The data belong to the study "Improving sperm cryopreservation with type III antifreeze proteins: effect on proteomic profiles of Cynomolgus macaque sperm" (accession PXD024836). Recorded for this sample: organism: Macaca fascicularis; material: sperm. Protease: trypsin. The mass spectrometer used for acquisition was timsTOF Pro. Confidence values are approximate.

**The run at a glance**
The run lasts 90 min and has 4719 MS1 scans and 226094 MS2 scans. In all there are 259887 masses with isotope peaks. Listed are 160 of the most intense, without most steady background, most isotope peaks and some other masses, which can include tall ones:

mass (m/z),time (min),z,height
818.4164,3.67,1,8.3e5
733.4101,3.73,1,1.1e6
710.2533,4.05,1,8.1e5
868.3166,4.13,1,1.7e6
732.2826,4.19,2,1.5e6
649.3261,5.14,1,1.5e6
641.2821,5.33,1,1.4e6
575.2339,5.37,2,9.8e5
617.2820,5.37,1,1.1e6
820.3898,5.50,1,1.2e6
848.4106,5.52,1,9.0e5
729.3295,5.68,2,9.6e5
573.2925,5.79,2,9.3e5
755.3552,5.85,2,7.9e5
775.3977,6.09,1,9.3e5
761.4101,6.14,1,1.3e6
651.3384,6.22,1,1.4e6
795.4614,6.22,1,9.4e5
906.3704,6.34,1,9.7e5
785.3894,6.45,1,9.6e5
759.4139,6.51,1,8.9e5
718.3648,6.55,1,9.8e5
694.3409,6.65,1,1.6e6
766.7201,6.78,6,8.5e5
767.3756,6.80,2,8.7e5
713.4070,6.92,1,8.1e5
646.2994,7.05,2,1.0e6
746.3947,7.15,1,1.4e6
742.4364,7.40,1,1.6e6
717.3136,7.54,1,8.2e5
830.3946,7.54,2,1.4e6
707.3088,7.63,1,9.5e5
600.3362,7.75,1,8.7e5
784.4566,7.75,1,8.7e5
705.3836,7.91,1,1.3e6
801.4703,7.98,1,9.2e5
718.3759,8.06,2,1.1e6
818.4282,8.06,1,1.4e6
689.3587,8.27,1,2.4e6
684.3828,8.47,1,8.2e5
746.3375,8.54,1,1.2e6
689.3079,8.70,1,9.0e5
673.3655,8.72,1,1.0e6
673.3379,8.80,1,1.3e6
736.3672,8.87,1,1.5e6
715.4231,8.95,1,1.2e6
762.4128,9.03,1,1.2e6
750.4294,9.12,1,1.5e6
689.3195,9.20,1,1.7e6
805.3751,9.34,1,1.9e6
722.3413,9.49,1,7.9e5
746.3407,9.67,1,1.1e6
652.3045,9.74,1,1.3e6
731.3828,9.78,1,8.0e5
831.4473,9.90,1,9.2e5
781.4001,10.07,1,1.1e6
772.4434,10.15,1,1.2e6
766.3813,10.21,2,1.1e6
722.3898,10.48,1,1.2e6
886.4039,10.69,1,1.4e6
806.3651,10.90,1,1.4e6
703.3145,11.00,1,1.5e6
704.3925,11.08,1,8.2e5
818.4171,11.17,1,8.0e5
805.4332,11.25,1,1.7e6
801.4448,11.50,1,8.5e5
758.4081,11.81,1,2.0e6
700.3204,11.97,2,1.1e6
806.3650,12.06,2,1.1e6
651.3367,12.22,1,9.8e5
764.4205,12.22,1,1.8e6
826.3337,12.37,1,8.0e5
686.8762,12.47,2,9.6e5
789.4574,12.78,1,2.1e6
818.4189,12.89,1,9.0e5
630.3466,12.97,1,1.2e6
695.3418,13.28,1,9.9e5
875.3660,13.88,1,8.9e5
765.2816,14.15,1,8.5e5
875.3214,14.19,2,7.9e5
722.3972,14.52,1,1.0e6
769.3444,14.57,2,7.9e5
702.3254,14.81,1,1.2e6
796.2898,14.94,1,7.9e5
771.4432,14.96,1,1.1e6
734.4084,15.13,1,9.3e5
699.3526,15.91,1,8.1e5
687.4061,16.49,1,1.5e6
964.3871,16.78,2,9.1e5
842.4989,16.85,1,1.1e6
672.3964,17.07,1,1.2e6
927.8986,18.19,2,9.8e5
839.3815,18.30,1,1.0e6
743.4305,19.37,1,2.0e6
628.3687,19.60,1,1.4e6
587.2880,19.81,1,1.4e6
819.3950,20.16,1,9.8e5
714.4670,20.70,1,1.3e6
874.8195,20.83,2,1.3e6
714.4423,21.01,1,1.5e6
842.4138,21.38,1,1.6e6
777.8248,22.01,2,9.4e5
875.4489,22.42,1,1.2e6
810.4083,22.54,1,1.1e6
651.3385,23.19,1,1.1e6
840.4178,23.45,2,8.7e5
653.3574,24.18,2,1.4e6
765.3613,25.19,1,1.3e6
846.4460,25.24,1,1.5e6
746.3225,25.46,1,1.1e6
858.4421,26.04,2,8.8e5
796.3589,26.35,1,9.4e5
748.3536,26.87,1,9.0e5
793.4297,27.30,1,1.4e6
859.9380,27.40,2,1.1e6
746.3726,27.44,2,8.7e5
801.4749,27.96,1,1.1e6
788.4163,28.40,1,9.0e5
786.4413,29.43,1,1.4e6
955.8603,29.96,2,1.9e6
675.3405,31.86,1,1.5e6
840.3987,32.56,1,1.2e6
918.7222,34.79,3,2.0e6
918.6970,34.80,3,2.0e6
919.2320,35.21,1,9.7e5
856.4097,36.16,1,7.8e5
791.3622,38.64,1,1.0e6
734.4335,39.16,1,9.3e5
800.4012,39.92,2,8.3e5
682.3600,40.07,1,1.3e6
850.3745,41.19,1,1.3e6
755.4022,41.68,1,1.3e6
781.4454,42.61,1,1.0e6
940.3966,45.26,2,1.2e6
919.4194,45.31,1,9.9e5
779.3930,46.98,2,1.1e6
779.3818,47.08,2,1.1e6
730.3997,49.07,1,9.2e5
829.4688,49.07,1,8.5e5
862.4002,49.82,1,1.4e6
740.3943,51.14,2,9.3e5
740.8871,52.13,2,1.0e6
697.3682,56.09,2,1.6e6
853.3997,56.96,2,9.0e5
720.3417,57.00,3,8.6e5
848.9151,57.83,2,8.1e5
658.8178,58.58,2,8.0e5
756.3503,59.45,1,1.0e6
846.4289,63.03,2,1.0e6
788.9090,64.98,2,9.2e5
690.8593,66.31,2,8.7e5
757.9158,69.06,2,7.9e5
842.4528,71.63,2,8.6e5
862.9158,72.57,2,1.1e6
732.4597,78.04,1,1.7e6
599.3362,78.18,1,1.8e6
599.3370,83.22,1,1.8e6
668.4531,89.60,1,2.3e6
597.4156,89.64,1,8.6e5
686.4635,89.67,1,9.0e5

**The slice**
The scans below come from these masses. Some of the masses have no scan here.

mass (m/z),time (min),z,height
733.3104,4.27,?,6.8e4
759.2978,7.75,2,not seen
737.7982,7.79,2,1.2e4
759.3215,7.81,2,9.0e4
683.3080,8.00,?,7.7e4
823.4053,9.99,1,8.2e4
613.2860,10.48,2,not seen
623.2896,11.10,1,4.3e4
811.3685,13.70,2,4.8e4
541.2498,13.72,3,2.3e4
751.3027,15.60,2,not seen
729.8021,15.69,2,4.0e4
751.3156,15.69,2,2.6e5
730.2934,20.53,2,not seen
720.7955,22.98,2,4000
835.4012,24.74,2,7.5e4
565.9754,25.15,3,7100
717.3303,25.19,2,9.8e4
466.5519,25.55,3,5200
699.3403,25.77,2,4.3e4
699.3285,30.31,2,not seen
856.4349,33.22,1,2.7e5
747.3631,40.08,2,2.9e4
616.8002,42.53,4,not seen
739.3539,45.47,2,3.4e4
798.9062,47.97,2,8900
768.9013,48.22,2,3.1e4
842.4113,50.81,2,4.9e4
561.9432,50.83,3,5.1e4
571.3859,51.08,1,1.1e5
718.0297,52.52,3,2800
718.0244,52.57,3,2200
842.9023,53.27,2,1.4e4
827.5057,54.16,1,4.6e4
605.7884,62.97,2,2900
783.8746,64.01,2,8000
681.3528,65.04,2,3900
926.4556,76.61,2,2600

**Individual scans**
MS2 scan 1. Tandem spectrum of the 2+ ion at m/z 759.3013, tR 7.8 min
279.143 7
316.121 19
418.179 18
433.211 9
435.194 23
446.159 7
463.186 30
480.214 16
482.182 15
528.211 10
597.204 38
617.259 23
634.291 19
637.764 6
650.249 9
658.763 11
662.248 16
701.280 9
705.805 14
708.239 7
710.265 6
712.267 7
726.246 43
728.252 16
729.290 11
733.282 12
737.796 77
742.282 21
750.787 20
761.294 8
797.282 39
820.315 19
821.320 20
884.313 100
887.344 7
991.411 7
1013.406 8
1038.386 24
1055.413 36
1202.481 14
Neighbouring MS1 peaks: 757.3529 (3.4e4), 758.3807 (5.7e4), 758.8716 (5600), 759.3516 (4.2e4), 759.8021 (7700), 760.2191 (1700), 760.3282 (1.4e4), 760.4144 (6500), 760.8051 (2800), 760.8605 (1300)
Ranking:
1. SNNFK(carb)SAEDC(cam)M(ox)R, 90%
Ion assignments:
482.182,y3
597.204,y4
726.246,y5
797.282,y6
884.313,y7
1055.413,y8
528.211,y8 2+
1202.481,y9
658.763,y10 2+
316.121,b3
463.186,b4
634.291,b5
418.179,y3-CH4SO
662.248,y5-CH4SO
708.239,y5-H2O
733.282,y6-CH4SO
820.315,y7-CH4SO
991.411,y8-CH4SO
1038.386,y8-NH3
650.249,y10-NH3 2+
446.159,b4-NH3
617.259,b5-NH3
435.194,a4
750.787,parent-NH3 2+
821.320,y7-CH4SO iso1

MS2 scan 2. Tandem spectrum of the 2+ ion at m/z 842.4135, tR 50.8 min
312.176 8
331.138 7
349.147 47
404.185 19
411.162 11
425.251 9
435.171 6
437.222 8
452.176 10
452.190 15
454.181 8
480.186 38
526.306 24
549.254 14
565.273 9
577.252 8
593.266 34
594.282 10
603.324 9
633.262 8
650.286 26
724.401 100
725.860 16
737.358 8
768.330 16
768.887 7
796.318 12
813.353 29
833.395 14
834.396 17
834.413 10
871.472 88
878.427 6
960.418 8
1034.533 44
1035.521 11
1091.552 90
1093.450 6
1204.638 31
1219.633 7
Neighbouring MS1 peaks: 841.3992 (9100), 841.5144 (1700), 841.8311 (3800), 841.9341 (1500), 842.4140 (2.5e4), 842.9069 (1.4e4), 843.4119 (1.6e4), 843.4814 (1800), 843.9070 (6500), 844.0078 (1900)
Ranking:
1. FSNMLGYFPTTIHR, 99%
Ion assignments:
312.176,y2
526.306,y4
724.401,y6
871.472,y7
1034.533,y8
1091.552,y9
1204.638,y10
349.147,b3
480.186,b4
593.266,b5
650.286,b6
813.353,b7
960.418,b8
331.138,b3-H2O
633.262,b6-NH3
796.318,b7-NH3
452.190,a4
565.273,a5

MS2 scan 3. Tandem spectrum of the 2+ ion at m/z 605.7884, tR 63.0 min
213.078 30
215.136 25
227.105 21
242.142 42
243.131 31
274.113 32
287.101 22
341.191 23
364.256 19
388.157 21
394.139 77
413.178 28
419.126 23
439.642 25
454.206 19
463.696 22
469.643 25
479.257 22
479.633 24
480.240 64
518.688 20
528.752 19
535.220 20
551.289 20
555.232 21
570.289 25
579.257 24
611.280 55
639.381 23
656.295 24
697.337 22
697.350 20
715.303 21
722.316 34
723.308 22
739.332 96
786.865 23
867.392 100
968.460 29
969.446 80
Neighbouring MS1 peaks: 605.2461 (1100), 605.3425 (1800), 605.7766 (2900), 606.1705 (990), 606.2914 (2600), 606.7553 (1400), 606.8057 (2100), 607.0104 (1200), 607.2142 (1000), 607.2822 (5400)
Ranking:
1. ELTQQMFDAK, 99%
Ion assignments:
480.240,y4
611.280,y5
739.332,y6
867.392,y7
243.131,b2
722.316,y6-NH3
215.136,a2
388.157,QQM internal
394.139,MFD internal

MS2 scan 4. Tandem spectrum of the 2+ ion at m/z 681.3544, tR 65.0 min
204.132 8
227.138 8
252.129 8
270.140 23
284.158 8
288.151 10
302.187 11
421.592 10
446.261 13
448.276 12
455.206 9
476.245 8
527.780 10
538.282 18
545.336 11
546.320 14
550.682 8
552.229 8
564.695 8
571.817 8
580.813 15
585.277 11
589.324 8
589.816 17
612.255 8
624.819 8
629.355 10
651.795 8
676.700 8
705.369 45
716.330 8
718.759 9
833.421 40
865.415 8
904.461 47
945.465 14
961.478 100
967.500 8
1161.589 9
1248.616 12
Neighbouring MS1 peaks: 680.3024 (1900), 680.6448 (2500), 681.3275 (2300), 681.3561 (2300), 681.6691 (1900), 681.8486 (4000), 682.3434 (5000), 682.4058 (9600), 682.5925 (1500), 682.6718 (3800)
Ranking:
1. LSSLGAQC(cam)VIASR, 99%
Ion assignments:
446.261,y4
545.336,y5
705.369,y6
833.421,y7
904.461,y8
961.478,y9
1161.589,y11
1248.616,y12
624.819,y12 2+
288.151,b3
270.140,b3-H2O

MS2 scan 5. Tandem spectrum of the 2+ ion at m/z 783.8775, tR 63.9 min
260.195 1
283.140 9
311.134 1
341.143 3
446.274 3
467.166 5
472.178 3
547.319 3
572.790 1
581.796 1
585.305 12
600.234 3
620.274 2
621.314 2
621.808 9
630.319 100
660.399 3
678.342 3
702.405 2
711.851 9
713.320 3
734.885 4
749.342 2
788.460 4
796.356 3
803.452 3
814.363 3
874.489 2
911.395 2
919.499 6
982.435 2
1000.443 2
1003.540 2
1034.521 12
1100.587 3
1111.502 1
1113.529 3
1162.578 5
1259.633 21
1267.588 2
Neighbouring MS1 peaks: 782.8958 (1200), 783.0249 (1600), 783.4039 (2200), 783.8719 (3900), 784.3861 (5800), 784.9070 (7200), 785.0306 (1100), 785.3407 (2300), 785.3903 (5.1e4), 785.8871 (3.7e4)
Ranking:
1. IWS(ph)PEATTAELIR, 90%
Ion assignments:
702.405,y6
803.452,y7
874.489,y8
1003.540,y9
1100.587,y10
1267.588,y11
467.166,b3
585.305,y11-H3PO4 2+
678.342,y12-H3PO4 2+
734.885,parent-H3PO4 2+

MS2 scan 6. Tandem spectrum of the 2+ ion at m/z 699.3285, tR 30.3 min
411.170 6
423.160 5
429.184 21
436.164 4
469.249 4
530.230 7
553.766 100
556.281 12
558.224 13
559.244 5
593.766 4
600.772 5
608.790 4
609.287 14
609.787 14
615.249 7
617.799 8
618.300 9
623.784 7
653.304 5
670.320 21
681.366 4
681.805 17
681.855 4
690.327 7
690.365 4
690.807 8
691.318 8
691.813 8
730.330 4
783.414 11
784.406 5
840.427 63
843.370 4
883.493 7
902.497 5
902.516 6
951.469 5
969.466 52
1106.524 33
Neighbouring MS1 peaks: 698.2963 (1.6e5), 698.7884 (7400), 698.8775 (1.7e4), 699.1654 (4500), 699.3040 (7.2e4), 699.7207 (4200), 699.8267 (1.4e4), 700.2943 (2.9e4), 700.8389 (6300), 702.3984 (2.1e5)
Ranking:
1. YQHEGINSFFR, 99%
Ion assignments:
469.249,y3
556.281,y4
670.320,y5
783.414,y6
840.427,y7
969.466,y8
1106.524,y9
553.766,y9 2+
617.799,y10 2+
429.184,b3
558.224,b4
615.249,b5
653.304,y5-NH3
608.790,y10-H2O 2+
609.287,y10-NH3 2+
411.170,b3-H2O
530.230,b9-NH3 2+
690.327,parent-H2O 2+
690.807,parent-NH3 2+
609.787,y10-NH3 2+ iso1
618.300,y10 2+ iso1

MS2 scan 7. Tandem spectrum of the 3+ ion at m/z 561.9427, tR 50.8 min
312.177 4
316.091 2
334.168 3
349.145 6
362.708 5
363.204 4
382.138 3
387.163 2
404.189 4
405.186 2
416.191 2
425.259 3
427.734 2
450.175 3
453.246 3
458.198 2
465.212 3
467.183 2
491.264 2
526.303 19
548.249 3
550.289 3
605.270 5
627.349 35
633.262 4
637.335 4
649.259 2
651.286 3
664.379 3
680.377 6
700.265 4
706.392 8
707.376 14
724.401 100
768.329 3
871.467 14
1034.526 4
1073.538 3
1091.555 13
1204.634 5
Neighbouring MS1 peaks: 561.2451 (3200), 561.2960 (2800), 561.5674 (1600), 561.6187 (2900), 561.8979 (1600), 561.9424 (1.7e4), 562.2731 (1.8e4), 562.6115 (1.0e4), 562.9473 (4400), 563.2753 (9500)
The same neutral mass as scan 2, at another charge and at about the same time. Recurring here: that scan's b3, y2, y4, y6, y7, y8, y9 and y10.
Ranking:
1. FSNMLGYFPTTIHR, 99%
Ion assignments:
312.177,y2
425.259,y3
526.303,y4
627.349,y5
724.401,y6
362.708,y6 2+
871.467,y7
1034.526,y8
1091.555,y9
1204.634,y10
349.145,b3
706.392,y6-H2O
707.376,y6-NH3
1073.538,y9-H2O
633.262,b6-NH3
416.191,NMLG internal
465.212,MLGY internal
550.289,PTTIH internal

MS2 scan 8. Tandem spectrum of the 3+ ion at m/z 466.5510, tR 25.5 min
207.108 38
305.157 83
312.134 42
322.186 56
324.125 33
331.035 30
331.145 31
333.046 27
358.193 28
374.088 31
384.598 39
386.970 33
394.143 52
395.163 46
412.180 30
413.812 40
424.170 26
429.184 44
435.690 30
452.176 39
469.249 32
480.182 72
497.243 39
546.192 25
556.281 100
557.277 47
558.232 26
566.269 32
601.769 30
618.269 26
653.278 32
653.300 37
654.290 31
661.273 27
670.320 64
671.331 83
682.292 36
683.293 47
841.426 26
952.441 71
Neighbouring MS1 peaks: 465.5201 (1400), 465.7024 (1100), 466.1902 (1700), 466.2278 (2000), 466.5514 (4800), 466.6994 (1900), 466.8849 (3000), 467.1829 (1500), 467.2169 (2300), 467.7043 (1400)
Same neutral mass as scan 6, at another charge, but 5 min earlier. Recurring here: scan 6's b3, b4, y3, y4 and y5.
Ranking:
1. YQHEGINSFFR, 99%
Ion assignments:
322.186,y2
469.249,y3
556.281,y4
670.320,y5
429.184,b3
558.232,b4
305.157,y2-NH3
653.300,y5-NH3
952.441,y8-NH3
324.125,HEG internal
395.163,QHE internal

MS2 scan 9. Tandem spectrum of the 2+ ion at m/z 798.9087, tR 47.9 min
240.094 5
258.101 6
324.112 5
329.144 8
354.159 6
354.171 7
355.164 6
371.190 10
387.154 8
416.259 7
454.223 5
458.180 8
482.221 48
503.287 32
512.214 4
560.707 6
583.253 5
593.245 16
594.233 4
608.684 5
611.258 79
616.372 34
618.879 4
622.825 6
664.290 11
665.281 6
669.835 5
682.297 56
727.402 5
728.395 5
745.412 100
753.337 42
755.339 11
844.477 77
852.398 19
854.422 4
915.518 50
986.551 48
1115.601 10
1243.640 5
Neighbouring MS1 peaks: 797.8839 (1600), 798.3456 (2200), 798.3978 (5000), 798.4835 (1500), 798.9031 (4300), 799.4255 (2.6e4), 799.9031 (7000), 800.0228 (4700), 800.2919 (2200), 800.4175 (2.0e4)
Ranking:
1. (pyro)-EIEQEAAVELSQLR, 75%
2. something else, 25%
Ion assignments:
416.259,y3
503.287,y4
616.372,y5
745.412,y6
844.477,y7
915.518,y8
986.551,y9
1115.601,y10
1243.640,y11
354.171,b3
482.221,b4
611.258,b5
682.297,b6
753.337,b7
852.398,b8
727.402,y6-H2O
728.395,y6-NH3
593.245,b5-H2O
594.233,b5-NH3
664.290,b6-H2O
665.281,b6-NH3
454.223,a4
329.144,QEA internal
371.190,IEQ internal
458.180,EQEA internal

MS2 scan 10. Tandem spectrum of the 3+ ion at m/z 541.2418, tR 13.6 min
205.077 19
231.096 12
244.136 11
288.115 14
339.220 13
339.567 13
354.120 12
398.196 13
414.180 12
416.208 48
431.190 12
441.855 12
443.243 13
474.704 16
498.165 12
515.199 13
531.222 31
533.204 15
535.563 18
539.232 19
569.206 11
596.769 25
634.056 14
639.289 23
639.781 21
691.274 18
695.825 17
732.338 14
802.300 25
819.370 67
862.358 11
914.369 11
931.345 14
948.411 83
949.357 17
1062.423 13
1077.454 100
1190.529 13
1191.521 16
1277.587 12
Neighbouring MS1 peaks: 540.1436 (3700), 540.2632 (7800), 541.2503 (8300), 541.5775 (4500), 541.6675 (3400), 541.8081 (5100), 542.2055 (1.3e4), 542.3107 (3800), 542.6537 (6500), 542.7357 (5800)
Ranking:
1. C(cam)ALSIEESC(cam)RPGDK, 99%
Ion assignments:
416.208,y4
732.338,y6
819.370,y7
948.411,y8
474.704,y8 2+
1077.454,y9
539.232,y9 2+
1190.529,y10
1277.587,y11
639.289,y11 2+
695.825,y12 2+
398.196,y4-H2O
414.180,b4-H2O
535.563,parent-NH3 3+
443.243,LSIE internal
533.204,ESC(cam)R internal

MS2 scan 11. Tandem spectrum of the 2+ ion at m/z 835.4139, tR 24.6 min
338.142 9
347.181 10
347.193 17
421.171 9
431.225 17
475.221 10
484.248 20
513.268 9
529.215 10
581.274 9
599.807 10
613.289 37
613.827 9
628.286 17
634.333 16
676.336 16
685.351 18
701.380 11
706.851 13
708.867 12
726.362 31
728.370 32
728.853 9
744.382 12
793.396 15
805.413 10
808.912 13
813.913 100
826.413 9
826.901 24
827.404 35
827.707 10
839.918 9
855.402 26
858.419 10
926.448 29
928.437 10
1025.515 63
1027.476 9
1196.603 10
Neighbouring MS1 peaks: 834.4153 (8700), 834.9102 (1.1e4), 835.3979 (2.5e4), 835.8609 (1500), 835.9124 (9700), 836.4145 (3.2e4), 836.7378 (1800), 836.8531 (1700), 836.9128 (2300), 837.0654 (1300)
Ranking: no reliable match

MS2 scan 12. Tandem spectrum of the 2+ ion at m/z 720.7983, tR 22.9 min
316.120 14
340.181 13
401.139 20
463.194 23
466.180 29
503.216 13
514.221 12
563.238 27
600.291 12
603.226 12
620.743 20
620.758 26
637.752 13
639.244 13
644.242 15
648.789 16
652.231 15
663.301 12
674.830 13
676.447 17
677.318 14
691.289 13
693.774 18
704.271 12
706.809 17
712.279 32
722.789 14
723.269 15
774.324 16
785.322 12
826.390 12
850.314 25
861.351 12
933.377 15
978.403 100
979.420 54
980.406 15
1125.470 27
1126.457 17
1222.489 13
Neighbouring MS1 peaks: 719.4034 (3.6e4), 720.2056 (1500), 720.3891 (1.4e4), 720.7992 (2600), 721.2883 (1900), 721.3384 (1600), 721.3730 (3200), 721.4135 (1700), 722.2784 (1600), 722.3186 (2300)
Ranking:
1. SNNFKSAED(-h2o)C(cam)MR, 15%
2. SNNFKS(-h2o)AEDC(cam)MR, 15%
3. SNNFKSAE(-h2o)DC(cam)MR, 10%
4. something else, 60%
Ion assignments, assuming the first:
466.180,y3
850.314,y7
978.403,y8
1125.470,y9
563.238,y9 2+
316.120,b3
463.194,b4
1222.489,y10-NH3
861.351,b8-NH3
712.279,parent-NH3 2+

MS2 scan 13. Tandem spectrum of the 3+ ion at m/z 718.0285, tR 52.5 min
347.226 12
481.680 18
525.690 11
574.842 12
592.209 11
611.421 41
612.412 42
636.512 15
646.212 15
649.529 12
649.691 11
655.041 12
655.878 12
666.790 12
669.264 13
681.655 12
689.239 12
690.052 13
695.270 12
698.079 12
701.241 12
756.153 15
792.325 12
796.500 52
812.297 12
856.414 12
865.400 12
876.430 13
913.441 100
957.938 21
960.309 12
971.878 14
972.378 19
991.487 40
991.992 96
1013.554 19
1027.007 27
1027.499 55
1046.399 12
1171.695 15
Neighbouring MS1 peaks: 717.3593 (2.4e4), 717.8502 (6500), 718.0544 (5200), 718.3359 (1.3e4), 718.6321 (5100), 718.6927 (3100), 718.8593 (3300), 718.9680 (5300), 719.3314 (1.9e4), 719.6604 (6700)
Ranking:
1. VAGVDQDC(cam)HFNLGQPLILR, 90%
Ion assignments:
611.421,y5
796.500,y7
913.441,y15 2+
991.487,y17 2+
1027.007,y18 2+

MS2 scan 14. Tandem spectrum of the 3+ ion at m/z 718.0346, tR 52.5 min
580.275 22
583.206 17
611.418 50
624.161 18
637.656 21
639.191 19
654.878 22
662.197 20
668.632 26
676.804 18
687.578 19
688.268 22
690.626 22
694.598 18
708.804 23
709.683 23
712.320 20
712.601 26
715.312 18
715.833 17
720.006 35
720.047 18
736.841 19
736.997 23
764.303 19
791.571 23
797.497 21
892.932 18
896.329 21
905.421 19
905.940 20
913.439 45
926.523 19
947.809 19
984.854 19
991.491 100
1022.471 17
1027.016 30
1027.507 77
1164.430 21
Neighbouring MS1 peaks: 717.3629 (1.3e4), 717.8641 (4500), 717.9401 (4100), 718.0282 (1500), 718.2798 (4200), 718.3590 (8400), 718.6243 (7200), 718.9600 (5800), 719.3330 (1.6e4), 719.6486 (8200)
Same precursor as scan 13 and at about the same time. Recurring here: that scan's y5, y15 2+, y17 2+ and y18 2+.
Ranking:
1. VAGVDQDC(cam)HFNLGQPLILR, 50%
2. something else, 50%
Ion assignments:
611.418,y5
913.439,y15 2+
991.491,y17 2+
1027.016,y18 2+

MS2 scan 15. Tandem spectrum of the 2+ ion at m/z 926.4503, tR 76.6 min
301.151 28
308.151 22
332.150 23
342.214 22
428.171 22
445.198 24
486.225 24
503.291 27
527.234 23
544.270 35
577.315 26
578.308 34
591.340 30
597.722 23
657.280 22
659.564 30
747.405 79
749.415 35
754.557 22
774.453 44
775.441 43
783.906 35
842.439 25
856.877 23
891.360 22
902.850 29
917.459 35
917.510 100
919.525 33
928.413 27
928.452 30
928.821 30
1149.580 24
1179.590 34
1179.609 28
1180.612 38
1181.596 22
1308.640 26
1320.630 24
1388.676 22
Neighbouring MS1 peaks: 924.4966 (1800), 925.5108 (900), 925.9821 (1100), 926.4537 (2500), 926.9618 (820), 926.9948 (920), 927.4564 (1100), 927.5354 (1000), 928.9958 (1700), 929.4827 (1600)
Ranking:
1. SSNVGVEDFGLGLLMASR, 80%
2. something else, 20%
Ion assignments:
577.315,y5
747.405,y7
917.510,y9
1179.609,y11
1308.640,y12
445.198,b5
544.270,b6
1388.676,b14
428.171,b5-NH3
527.234,b6-NH3
917.459,parent-H2O 2+
1180.612,y11 iso1

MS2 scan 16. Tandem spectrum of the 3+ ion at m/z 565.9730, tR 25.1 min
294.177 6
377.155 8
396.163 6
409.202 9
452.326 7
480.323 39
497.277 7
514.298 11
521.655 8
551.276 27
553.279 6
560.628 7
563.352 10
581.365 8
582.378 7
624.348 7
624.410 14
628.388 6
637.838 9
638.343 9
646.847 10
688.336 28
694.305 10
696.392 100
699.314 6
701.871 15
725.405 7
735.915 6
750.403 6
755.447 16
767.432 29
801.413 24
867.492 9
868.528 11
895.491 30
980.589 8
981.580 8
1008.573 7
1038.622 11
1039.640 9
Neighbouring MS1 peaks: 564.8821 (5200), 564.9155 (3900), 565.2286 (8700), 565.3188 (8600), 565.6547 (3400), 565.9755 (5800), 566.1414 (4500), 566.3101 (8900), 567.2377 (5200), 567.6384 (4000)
Ranking:
1. RLPLTDAQLHEQFK, 99%
Ion assignments:
294.177,y2
551.276,y4
688.336,y5
801.413,y6
480.323,b4
581.365,b5
696.392,b6
767.432,b7
895.491,b8
1008.573,b9
637.838,b11 2+
701.871,b12 2+
750.403,b7-NH3
452.326,a4
867.492,a8
638.343,b11 2+ iso1

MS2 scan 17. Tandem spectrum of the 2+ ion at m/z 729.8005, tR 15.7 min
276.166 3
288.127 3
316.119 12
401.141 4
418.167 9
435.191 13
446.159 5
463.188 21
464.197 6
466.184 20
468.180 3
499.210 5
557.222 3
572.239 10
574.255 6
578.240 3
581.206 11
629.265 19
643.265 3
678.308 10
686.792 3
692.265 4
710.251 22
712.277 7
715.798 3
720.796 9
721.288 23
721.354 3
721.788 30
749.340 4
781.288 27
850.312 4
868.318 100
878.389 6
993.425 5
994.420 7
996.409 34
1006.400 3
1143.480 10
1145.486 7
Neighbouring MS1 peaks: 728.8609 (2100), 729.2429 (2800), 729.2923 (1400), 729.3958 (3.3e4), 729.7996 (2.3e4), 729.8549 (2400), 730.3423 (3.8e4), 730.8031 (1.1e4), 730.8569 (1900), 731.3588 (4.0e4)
Relative to scan 1, the neutral mass is about 59.00 Da lighter. Recurring here: scan 1's b3 and b4. Moved by the same mass, divided by the ion's charge: that scan's y8 to 996.409, y9 to 1143.480, y10 2+ to 629.265.
Ranking:
1. SNNFKSAEDC(cam)MR, 99%
Ion assignments:
466.184,y3
581.206,y4
710.251,y5
781.288,y6
868.318,y7
996.409,y8
1143.480,y9
572.239,y9 2+
629.265,y10 2+
316.119,b3
463.188,b4
678.308,b6
749.340,b7
878.389,b8
993.425,b9
850.312,y7-H2O
446.159,b4-NH3
574.255,b5-NH3
288.127,a3
435.191,a4
721.354,a7
720.796,parent-H2O 2+
721.288,parent-NH3 2+
276.166,FK internal
721.788,parent-NH3 2+ iso1

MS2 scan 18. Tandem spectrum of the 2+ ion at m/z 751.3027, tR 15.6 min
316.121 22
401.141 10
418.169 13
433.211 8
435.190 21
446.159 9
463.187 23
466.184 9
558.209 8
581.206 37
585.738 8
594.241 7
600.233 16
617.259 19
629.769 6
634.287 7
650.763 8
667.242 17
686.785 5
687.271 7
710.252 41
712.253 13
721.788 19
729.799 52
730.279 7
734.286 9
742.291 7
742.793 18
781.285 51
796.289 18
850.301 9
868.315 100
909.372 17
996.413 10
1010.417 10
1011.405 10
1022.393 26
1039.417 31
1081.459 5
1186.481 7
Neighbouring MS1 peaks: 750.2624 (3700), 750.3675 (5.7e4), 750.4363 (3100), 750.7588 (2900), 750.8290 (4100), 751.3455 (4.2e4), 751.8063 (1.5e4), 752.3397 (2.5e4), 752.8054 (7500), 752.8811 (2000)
Relative to scan 1, this peptide measures about 16.00 Da lighter. The peaks in common include scan 1's b3, b4 and b5. Moved by the same mass: scan 1's y3 to 466.184, y4 to 581.206, y5 to 710.252, y6 to 781.285, y7 to 868.315.
Ranking:
1. SNNFK(carb)SAEDC(cam)MR, 90%
Ion assignments:
466.184,y3
581.206,y4
710.252,y5
781.285,y6
868.315,y7
1039.417,y8
1186.481,y9
650.763,y10 2+
316.121,b3
463.187,b4
634.287,b5
850.301,y7-H2O
1022.393,y8-NH3
446.159,b4-NH3
617.259,b5-NH3
435.190,a4
742.291,parent-H2O 2+
742.793,parent-NH3 2+
433.211,NFK(carb) internal

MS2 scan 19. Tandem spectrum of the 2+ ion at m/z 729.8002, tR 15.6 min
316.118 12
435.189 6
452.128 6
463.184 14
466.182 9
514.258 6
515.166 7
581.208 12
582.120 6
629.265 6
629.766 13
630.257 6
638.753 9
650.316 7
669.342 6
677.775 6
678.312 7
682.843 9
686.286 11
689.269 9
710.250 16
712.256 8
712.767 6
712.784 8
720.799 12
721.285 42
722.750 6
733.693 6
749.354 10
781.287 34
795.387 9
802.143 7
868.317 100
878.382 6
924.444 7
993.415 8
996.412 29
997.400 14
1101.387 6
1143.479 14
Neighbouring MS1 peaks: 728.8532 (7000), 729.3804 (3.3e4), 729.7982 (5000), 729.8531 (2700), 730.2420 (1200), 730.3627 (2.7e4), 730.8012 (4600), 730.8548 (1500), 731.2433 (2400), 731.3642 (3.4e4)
The same precursor as scan 17 and at about the same time. Shared peaks include scan 17's y3, y4, y5, y6, y7, y8, y9 and y10 2+.
Ranking:
1. SNNFKSAEDC(cam)MR, 99%
Ion assignments:
466.182,y3
581.208,y4
710.250,y5
781.287,y6
868.317,y7
996.412,y8
1143.479,y9
629.265,y10 2+
686.286,y11 2+
316.118,b3
463.184,b4
678.312,b6
749.354,b7
878.382,b8
993.415,b9
677.775,y11-NH3 2+
650.316,a6
720.799,parent-H2O 2+
721.285,parent-NH3 2+

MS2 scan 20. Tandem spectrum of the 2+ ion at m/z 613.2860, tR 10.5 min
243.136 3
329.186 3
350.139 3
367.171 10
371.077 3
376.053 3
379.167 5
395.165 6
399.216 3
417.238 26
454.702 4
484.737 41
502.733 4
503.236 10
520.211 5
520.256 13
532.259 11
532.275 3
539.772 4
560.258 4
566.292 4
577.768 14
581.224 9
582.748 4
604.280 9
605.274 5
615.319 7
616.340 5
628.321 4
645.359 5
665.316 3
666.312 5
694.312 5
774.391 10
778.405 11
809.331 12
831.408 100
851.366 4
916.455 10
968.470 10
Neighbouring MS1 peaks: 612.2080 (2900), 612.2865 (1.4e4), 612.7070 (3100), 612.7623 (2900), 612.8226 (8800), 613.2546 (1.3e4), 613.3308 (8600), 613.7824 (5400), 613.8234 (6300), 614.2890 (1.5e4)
Ranking:
1. ADAHGELDLER, 99%
Ion assignments:
417.238,y3
532.275,y4
645.359,y5
774.391,y6
831.408,y7
968.470,y8
484.737,y8 2+
520.256,y9 2+
577.768,y10 2+
395.165,b4
581.224,b6
694.312,b7
809.331,b8
628.321,y5-NH3
367.171,a4
666.312,a7
604.280,parent-H2O 2+

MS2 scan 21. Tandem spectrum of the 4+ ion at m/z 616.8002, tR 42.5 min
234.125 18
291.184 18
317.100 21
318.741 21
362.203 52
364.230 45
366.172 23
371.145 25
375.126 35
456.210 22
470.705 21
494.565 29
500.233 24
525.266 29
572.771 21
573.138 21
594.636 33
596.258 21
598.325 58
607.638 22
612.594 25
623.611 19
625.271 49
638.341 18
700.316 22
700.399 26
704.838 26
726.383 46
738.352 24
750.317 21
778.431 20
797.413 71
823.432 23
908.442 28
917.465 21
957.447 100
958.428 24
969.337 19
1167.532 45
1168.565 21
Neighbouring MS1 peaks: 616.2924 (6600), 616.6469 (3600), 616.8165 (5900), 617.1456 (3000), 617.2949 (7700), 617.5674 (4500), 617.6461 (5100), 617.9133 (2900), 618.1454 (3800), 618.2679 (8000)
Ranking:
1. LQC(cam)VDLHIISNDVC(cam)AQVHSQK, 90%
Ion assignments:
362.203,y3
598.325,y5
726.383,y6
797.413,y7
957.447,y8
704.838,b12 2+
470.705,y8-NH3 2+
1167.532,y20-NH3 2+
364.230,LHI internal
366.172,DLH internal

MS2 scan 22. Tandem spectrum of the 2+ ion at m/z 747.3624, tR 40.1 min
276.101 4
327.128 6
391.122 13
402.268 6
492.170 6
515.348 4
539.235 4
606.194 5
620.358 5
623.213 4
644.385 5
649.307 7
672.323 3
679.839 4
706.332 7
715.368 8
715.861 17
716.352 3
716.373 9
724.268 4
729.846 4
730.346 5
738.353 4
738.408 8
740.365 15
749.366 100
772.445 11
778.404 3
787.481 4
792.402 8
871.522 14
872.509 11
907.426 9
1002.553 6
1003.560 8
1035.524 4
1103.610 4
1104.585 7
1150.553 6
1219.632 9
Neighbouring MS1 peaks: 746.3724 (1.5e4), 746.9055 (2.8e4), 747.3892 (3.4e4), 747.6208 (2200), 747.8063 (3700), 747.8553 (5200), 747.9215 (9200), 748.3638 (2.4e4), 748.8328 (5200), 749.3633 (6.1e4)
Ranking:
1. M(ox)QDTMVQELALAK, 99%
Ion assignments:
402.268,y4
515.348,y5
644.385,y6
772.445,y7
871.522,y8
1002.553,y9
1103.610,y10
276.101,b2
391.122,b3
492.170,b4
623.213,b5
327.128,b3-CH4SO
606.194,b5-NH3
715.368,parent-CH4SO 2+
738.353,parent-H2O 2+

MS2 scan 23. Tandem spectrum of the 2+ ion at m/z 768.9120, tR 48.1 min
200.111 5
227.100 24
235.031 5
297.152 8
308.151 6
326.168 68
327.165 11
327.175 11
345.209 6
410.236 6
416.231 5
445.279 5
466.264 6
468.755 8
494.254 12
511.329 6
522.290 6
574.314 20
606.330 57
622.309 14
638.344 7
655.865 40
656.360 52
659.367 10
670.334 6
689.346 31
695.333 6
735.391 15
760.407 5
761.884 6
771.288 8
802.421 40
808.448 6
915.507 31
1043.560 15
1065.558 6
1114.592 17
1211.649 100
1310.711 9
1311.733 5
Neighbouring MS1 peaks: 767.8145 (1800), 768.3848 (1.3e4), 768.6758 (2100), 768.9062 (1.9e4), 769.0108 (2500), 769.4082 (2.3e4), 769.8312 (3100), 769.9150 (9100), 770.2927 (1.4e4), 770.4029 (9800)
Ranking:
1. PEVPAQLLDAEGAVK, 99%
Ion assignments:
574.314,y6
689.346,y7
802.421,y8
915.507,y9
1043.560,y10
522.290,y10 2+
1114.592,y11
1211.649,y12
606.330,y12 2+
1310.711,y13
655.865,y13 2+
227.100,b2
326.168,b3
494.254,b5
622.309,b6
735.391,b7
466.264,a5
760.407,parent-NH3 2+
297.152,PAQ internal
410.236,PAQL internal
638.344,PAQLLD internal

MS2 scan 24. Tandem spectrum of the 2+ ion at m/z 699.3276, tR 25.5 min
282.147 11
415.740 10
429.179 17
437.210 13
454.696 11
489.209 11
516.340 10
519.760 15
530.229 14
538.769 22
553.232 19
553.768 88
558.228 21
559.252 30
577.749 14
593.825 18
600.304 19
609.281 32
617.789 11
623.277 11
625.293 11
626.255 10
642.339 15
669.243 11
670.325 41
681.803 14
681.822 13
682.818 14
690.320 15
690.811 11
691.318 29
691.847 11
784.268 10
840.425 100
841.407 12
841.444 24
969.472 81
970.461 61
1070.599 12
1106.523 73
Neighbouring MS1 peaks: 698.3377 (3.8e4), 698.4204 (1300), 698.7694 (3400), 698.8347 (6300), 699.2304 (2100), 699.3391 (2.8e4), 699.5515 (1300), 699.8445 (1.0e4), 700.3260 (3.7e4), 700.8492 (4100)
The same precursor as scan 6, but 5 min earlier. Recurring here: scan 6's b3, b4, y5, y7, y8, y9, y9 2+ and y10 2+.
Ranking:
1. YQHEGINSFFR, 90%
Ion assignments:
670.325,y5
840.425,y7
969.472,y8
1106.523,y9
553.768,y9 2+
617.789,y10 2+
429.179,b3
558.228,b4
609.281,y10-NH3 2+
530.229,b9-NH3 2+
690.320,parent-H2O 2+
690.811,parent-NH3 2+
437.210,HEGI internal

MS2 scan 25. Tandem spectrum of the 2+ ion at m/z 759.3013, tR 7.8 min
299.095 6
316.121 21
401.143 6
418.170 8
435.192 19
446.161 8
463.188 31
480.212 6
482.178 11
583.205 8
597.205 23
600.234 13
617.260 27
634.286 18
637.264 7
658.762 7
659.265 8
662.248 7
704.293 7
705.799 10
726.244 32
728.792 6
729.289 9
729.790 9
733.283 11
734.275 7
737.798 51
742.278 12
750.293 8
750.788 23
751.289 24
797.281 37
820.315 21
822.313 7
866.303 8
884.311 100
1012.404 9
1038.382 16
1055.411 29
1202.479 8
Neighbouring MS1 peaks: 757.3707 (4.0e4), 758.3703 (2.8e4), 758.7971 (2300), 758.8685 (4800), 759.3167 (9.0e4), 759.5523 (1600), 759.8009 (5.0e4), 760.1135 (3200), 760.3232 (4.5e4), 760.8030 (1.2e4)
Same precursor as scan 1 and at about the same time. Recurring here: scan 1's y3, y4, y5, y6, y7, y8, y9 and y10 2+.
Ranking:
1. SNNFK(carb)SAEDC(cam)M(ox)R, 90%
Ion assignments:
482.178,y3
597.205,y4
726.244,y5
797.281,y6
884.311,y7
1055.411,y8
1202.479,y9
658.762,y10 2+
316.121,b3
463.188,b4
634.286,b5
662.248,y5-CH4SO
733.283,y6-CH4SO
820.315,y7-CH4SO
866.303,y7-H2O
1038.382,y8-NH3
299.095,b3-NH3
446.161,b4-NH3
617.260,b5-NH3
704.293,b6-NH3
435.192,a4
750.293,parent-H2O 2+
750.788,parent-NH3 2+
659.265,y10 2+ iso1
751.289,parent-NH3 2+ iso1

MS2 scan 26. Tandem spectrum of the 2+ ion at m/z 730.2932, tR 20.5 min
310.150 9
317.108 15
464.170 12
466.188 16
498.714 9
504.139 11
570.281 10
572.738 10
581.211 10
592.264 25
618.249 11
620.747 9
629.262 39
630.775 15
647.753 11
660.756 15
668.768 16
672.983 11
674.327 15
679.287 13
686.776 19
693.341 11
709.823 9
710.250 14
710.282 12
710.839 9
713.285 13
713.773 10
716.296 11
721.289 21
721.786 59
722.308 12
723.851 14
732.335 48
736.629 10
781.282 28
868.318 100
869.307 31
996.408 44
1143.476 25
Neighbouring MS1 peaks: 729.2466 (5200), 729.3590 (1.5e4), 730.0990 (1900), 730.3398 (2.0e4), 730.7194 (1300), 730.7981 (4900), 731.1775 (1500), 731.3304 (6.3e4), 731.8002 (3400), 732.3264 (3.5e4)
Against scan 17, the neutral mass is about 0.99 Da heavier. Recurring here: that scan's y3, y4, y5, y6, y7, y8, y9 and y10 2+. Moved by the same mass: scan 17's b3 to 317.108, b4 to 464.170, b6 to 679.287.
Ranking:
1. SN(deam)NFKSAEDC(cam)MR, 98%
Ion assignments:
466.188,y3
581.211,y4
710.250,y5
781.282,y6
868.318,y7
996.408,y8
498.714,y8 2+
1143.476,y9
629.262,y10 2+
686.776,y11 2+
317.108,b3
464.170,b4
592.264,b5
679.287,b6
620.747,y10-NH3 2+
721.289,parent-H2O 2+

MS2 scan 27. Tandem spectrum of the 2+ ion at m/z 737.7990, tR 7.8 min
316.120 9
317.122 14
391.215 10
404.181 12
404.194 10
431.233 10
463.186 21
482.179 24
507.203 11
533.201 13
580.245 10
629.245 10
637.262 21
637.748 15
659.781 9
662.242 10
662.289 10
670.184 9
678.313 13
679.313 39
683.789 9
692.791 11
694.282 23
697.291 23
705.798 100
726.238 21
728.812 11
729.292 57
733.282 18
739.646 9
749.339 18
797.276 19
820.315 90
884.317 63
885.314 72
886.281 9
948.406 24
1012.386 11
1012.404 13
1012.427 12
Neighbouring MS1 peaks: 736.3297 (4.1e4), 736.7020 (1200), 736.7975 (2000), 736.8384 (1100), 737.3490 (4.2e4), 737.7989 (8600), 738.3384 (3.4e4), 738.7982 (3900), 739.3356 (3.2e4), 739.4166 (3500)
Compared with scan 17, this peptide measures about 16.00 Da heavier. Recurring here: scan 17's b3, b4, b6 and b7. Shifted by that mass: that scan's y3 to 482.179, y5 to 726.238, y6 to 797.276, y7 to 884.317, y8 to 1012.427.
Ranking:
1. SNNFKSAEDC(cam)M(ox)R, 99%
Ion assignments:
482.179,y3
726.238,y5
797.276,y6
884.317,y7
1012.427,y8
580.245,y9 2+
637.262,y10 2+
694.282,y11 2+
316.120,b3
463.186,b4
678.313,b6
749.339,b7
733.282,y6-CH4SO
820.315,y7-CH4SO
948.406,y8-CH4SO
705.798,parent-CH4SO 2+
729.292,parent-NH3 2+

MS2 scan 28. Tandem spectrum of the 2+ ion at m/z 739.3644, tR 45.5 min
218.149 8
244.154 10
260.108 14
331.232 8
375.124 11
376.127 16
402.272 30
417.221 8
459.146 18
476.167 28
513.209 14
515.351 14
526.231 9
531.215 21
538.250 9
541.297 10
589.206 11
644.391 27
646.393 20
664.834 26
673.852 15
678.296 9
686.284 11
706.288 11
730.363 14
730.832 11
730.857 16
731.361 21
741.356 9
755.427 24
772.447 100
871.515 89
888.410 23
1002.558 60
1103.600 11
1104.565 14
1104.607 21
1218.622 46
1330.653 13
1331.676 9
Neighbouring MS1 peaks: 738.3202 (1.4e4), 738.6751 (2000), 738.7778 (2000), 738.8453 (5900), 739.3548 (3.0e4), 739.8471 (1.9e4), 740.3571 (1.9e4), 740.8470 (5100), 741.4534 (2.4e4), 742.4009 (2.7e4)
Compared with scan 22, the neutral mass is about 16.00 Da lighter. Shared peaks include that scan's y4, y5, y6, y7, y8, y9 and y10. Moved by the same mass: that scan's b2 to 260.108, b3 to 375.124.
Ranking:
1. MQDTMVQELALAK, 99%
Ion assignments:
218.149,y2
331.232,y3
402.272,y4
515.351,y5
644.391,y6
772.447,y7
871.515,y8
1002.558,y9
1103.600,y10
1218.622,y11
673.852,y12 2+
260.108,b2
375.124,b3
706.288,b6
755.427,y7-NH3
664.834,y12-H2O 2+
459.146,b4-NH3
589.206,b5-H2O
730.363,parent-H2O 2+
730.857,parent-NH3 2+
731.361,parent-NH3 2+ iso1

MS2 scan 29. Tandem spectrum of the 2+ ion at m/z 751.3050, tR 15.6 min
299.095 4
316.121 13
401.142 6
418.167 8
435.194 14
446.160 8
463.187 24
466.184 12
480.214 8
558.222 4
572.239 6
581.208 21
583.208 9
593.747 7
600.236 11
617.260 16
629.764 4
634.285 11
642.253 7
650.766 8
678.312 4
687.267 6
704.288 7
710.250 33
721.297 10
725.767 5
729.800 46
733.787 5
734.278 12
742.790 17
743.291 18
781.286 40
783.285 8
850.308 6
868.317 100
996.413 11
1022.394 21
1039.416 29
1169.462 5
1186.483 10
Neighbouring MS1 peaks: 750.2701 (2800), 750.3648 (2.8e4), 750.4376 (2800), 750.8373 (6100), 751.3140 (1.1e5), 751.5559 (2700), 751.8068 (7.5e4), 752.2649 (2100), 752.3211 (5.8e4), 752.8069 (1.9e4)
The same precursor as scan 18 and at about the same time. Recurring here: that scan's y3, y4, y5, y6, y7, y8, y9 and y10 2+.
Ranking:
1. SNNFK(carb)SAEDC(cam)MR, 90%
Ion assignments:
466.184,y3
581.208,y4
710.250,y5
781.286,y6
868.317,y7
1039.416,y8
1186.483,y9
593.747,y9 2+
650.766,y10 2+
316.121,b3
463.187,b4
634.285,b5
850.308,y7-H2O
1022.394,y8-NH3
1169.462,y9-NH3
642.253,y10-NH3 2+
299.095,b3-NH3
446.160,b4-NH3
617.260,b5-NH3
704.288,b6-NH3
435.194,a4
742.790,parent-NH3 2+
743.291,parent-NH3 2+ iso1

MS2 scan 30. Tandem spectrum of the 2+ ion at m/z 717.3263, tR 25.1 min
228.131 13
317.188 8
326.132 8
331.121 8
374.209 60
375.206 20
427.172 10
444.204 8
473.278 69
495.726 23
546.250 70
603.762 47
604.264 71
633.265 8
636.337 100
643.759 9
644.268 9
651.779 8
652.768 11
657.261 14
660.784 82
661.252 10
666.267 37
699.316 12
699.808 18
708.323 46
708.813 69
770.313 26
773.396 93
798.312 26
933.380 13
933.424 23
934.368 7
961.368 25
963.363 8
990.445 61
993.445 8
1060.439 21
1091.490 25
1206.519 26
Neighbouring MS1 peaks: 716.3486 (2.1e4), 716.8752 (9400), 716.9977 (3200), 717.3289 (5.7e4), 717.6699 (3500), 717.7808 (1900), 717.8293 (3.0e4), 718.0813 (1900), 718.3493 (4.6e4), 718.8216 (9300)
Ranking:
1. LNDTGC(cam)HYVGAAR, 99%
Ion assignments:
317.188,y3
374.209,y4
473.278,y5
636.337,y6
773.396,y7
933.424,y8
990.445,y9
495.726,y9 2+
1091.490,y10
546.250,y10 2+
1206.519,y11
603.762,y11 2+
660.784,y12 2+
228.131,b2
444.204,b4
661.252,b6
798.312,b7
961.368,b8
1060.439,b9
651.779,y12-H2O 2+
326.132,b3-NH3
427.172,b4-NH3
770.313,a7
933.380,a8
708.323,parent-H2O 2+
708.813,parent-NH3 2+
331.121,NDT internal

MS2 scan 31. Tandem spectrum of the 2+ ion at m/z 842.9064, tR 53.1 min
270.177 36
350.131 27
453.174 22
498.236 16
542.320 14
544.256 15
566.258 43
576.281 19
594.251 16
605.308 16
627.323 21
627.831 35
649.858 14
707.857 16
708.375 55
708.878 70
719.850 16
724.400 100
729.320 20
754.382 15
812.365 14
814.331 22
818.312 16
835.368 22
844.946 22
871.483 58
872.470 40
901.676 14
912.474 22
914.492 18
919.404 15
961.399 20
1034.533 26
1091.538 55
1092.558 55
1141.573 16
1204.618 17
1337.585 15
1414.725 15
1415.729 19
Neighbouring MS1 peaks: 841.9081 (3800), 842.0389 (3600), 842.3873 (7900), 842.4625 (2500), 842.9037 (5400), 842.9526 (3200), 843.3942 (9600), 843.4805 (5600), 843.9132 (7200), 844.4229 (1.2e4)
Relative to scan 2, this peptide measures about 0.99 Da heavier. The peaks in common include scan 2's y6, y8, y9 and y10. Moved by the same mass: that scan's b3 to 350.131, b5 to 594.251, b7 to 814.331, b8 to 961.399.
Ranking:
1. FSN(deam)MLGYFPTTIHR, 75%
2. something else, 25%
Ion assignments:
724.400,y6
1034.533,y8
1091.538,y9
1204.618,y10
350.131,b3
594.251,b5
814.331,b7
961.399,b8
566.258,a5

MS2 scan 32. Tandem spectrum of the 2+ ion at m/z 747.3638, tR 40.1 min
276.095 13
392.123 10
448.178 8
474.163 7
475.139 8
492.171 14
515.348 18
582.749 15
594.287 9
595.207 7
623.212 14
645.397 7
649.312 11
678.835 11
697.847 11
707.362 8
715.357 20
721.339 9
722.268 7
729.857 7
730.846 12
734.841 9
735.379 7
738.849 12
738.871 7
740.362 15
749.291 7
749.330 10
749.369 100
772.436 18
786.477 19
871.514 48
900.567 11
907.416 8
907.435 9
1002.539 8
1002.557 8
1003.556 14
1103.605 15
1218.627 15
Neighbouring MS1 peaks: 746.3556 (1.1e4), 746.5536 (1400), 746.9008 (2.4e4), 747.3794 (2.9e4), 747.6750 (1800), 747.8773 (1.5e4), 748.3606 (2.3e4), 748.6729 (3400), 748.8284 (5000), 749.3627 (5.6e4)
The same precursor as scan 22 and at about the same time. Shared peaks include that scan's b2, b4, b5, y5, y7, y8, y9 and y10.
Ranking:
1. M(ox)QDTMVQELALAK, 90%
Ion assignments:
515.348,y5
772.436,y7
871.514,y8
1002.557,y9
1103.605,y10
1218.627,y11
276.095,b2
492.171,b4
623.212,b5
722.268,b6
474.163,b4-H2O
475.139,b4-NH3
738.849,parent-NH3 2+

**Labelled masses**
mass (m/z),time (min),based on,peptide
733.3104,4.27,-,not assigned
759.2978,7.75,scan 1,SNNFK(carb)SAEDC(cam)M(ox)R
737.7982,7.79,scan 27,SNNFKSAEDC(cam)M(ox)R
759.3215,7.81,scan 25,SNNFK(carb)SAEDC(cam)M(ox)R
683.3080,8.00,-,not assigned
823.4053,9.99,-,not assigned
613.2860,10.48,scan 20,ADAHGELDLER
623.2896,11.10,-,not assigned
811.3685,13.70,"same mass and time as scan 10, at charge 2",C(cam)ALSIEESC(cam)RPGDK
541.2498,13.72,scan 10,C(cam)ALSIEESC(cam)RPGDK
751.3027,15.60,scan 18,SNNFK(carb)SAEDC(cam)MR
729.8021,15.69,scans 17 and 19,SNNFKSAEDC(cam)MR
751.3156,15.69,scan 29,SNNFK(carb)SAEDC(cam)MR
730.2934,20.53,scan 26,SN(deam)NFKSAEDC(cam)MR
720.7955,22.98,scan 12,SNNFKSAED(-h2o)C(cam)MR (only a guess)
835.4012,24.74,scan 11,not assigned
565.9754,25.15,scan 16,RLPLTDAQLHEQFK
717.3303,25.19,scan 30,LNDTGC(cam)HYVGAAR
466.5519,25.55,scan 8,YQHEGINSFFR
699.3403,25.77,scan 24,YQHEGINSFFR
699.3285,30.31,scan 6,YQHEGINSFFR
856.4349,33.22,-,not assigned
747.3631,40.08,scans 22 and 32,M(ox)QDTMVQELALAK
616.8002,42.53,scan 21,LQC(cam)VDLHIISNDVC(cam)AQVHSQK
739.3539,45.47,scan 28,MQDTMVQELALAK
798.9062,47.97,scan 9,(pyro)-EIEQEAAVELSQLR (uncertain)
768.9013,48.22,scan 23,PEVPAQLLDAEGAVK
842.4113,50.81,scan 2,FSNMLGYFPTTIHR
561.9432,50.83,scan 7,FSNMLGYFPTTIHR
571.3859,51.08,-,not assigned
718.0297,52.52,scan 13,VAGVDQDC(cam)HFNLGQPLILR
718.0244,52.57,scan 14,VAGVDQDC(cam)HFNLGQPLILR (uncertain)
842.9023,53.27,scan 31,FSN(deam)MLGYFPTTIHR (uncertain)
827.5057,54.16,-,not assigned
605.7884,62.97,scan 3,ELTQQMFDAK
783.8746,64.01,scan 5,IWS(ph)PEATTAELIR
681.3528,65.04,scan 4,LSSLGAQC(cam)VIASR
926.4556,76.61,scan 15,SSNVGVEDFGLGLLMASR (uncertain)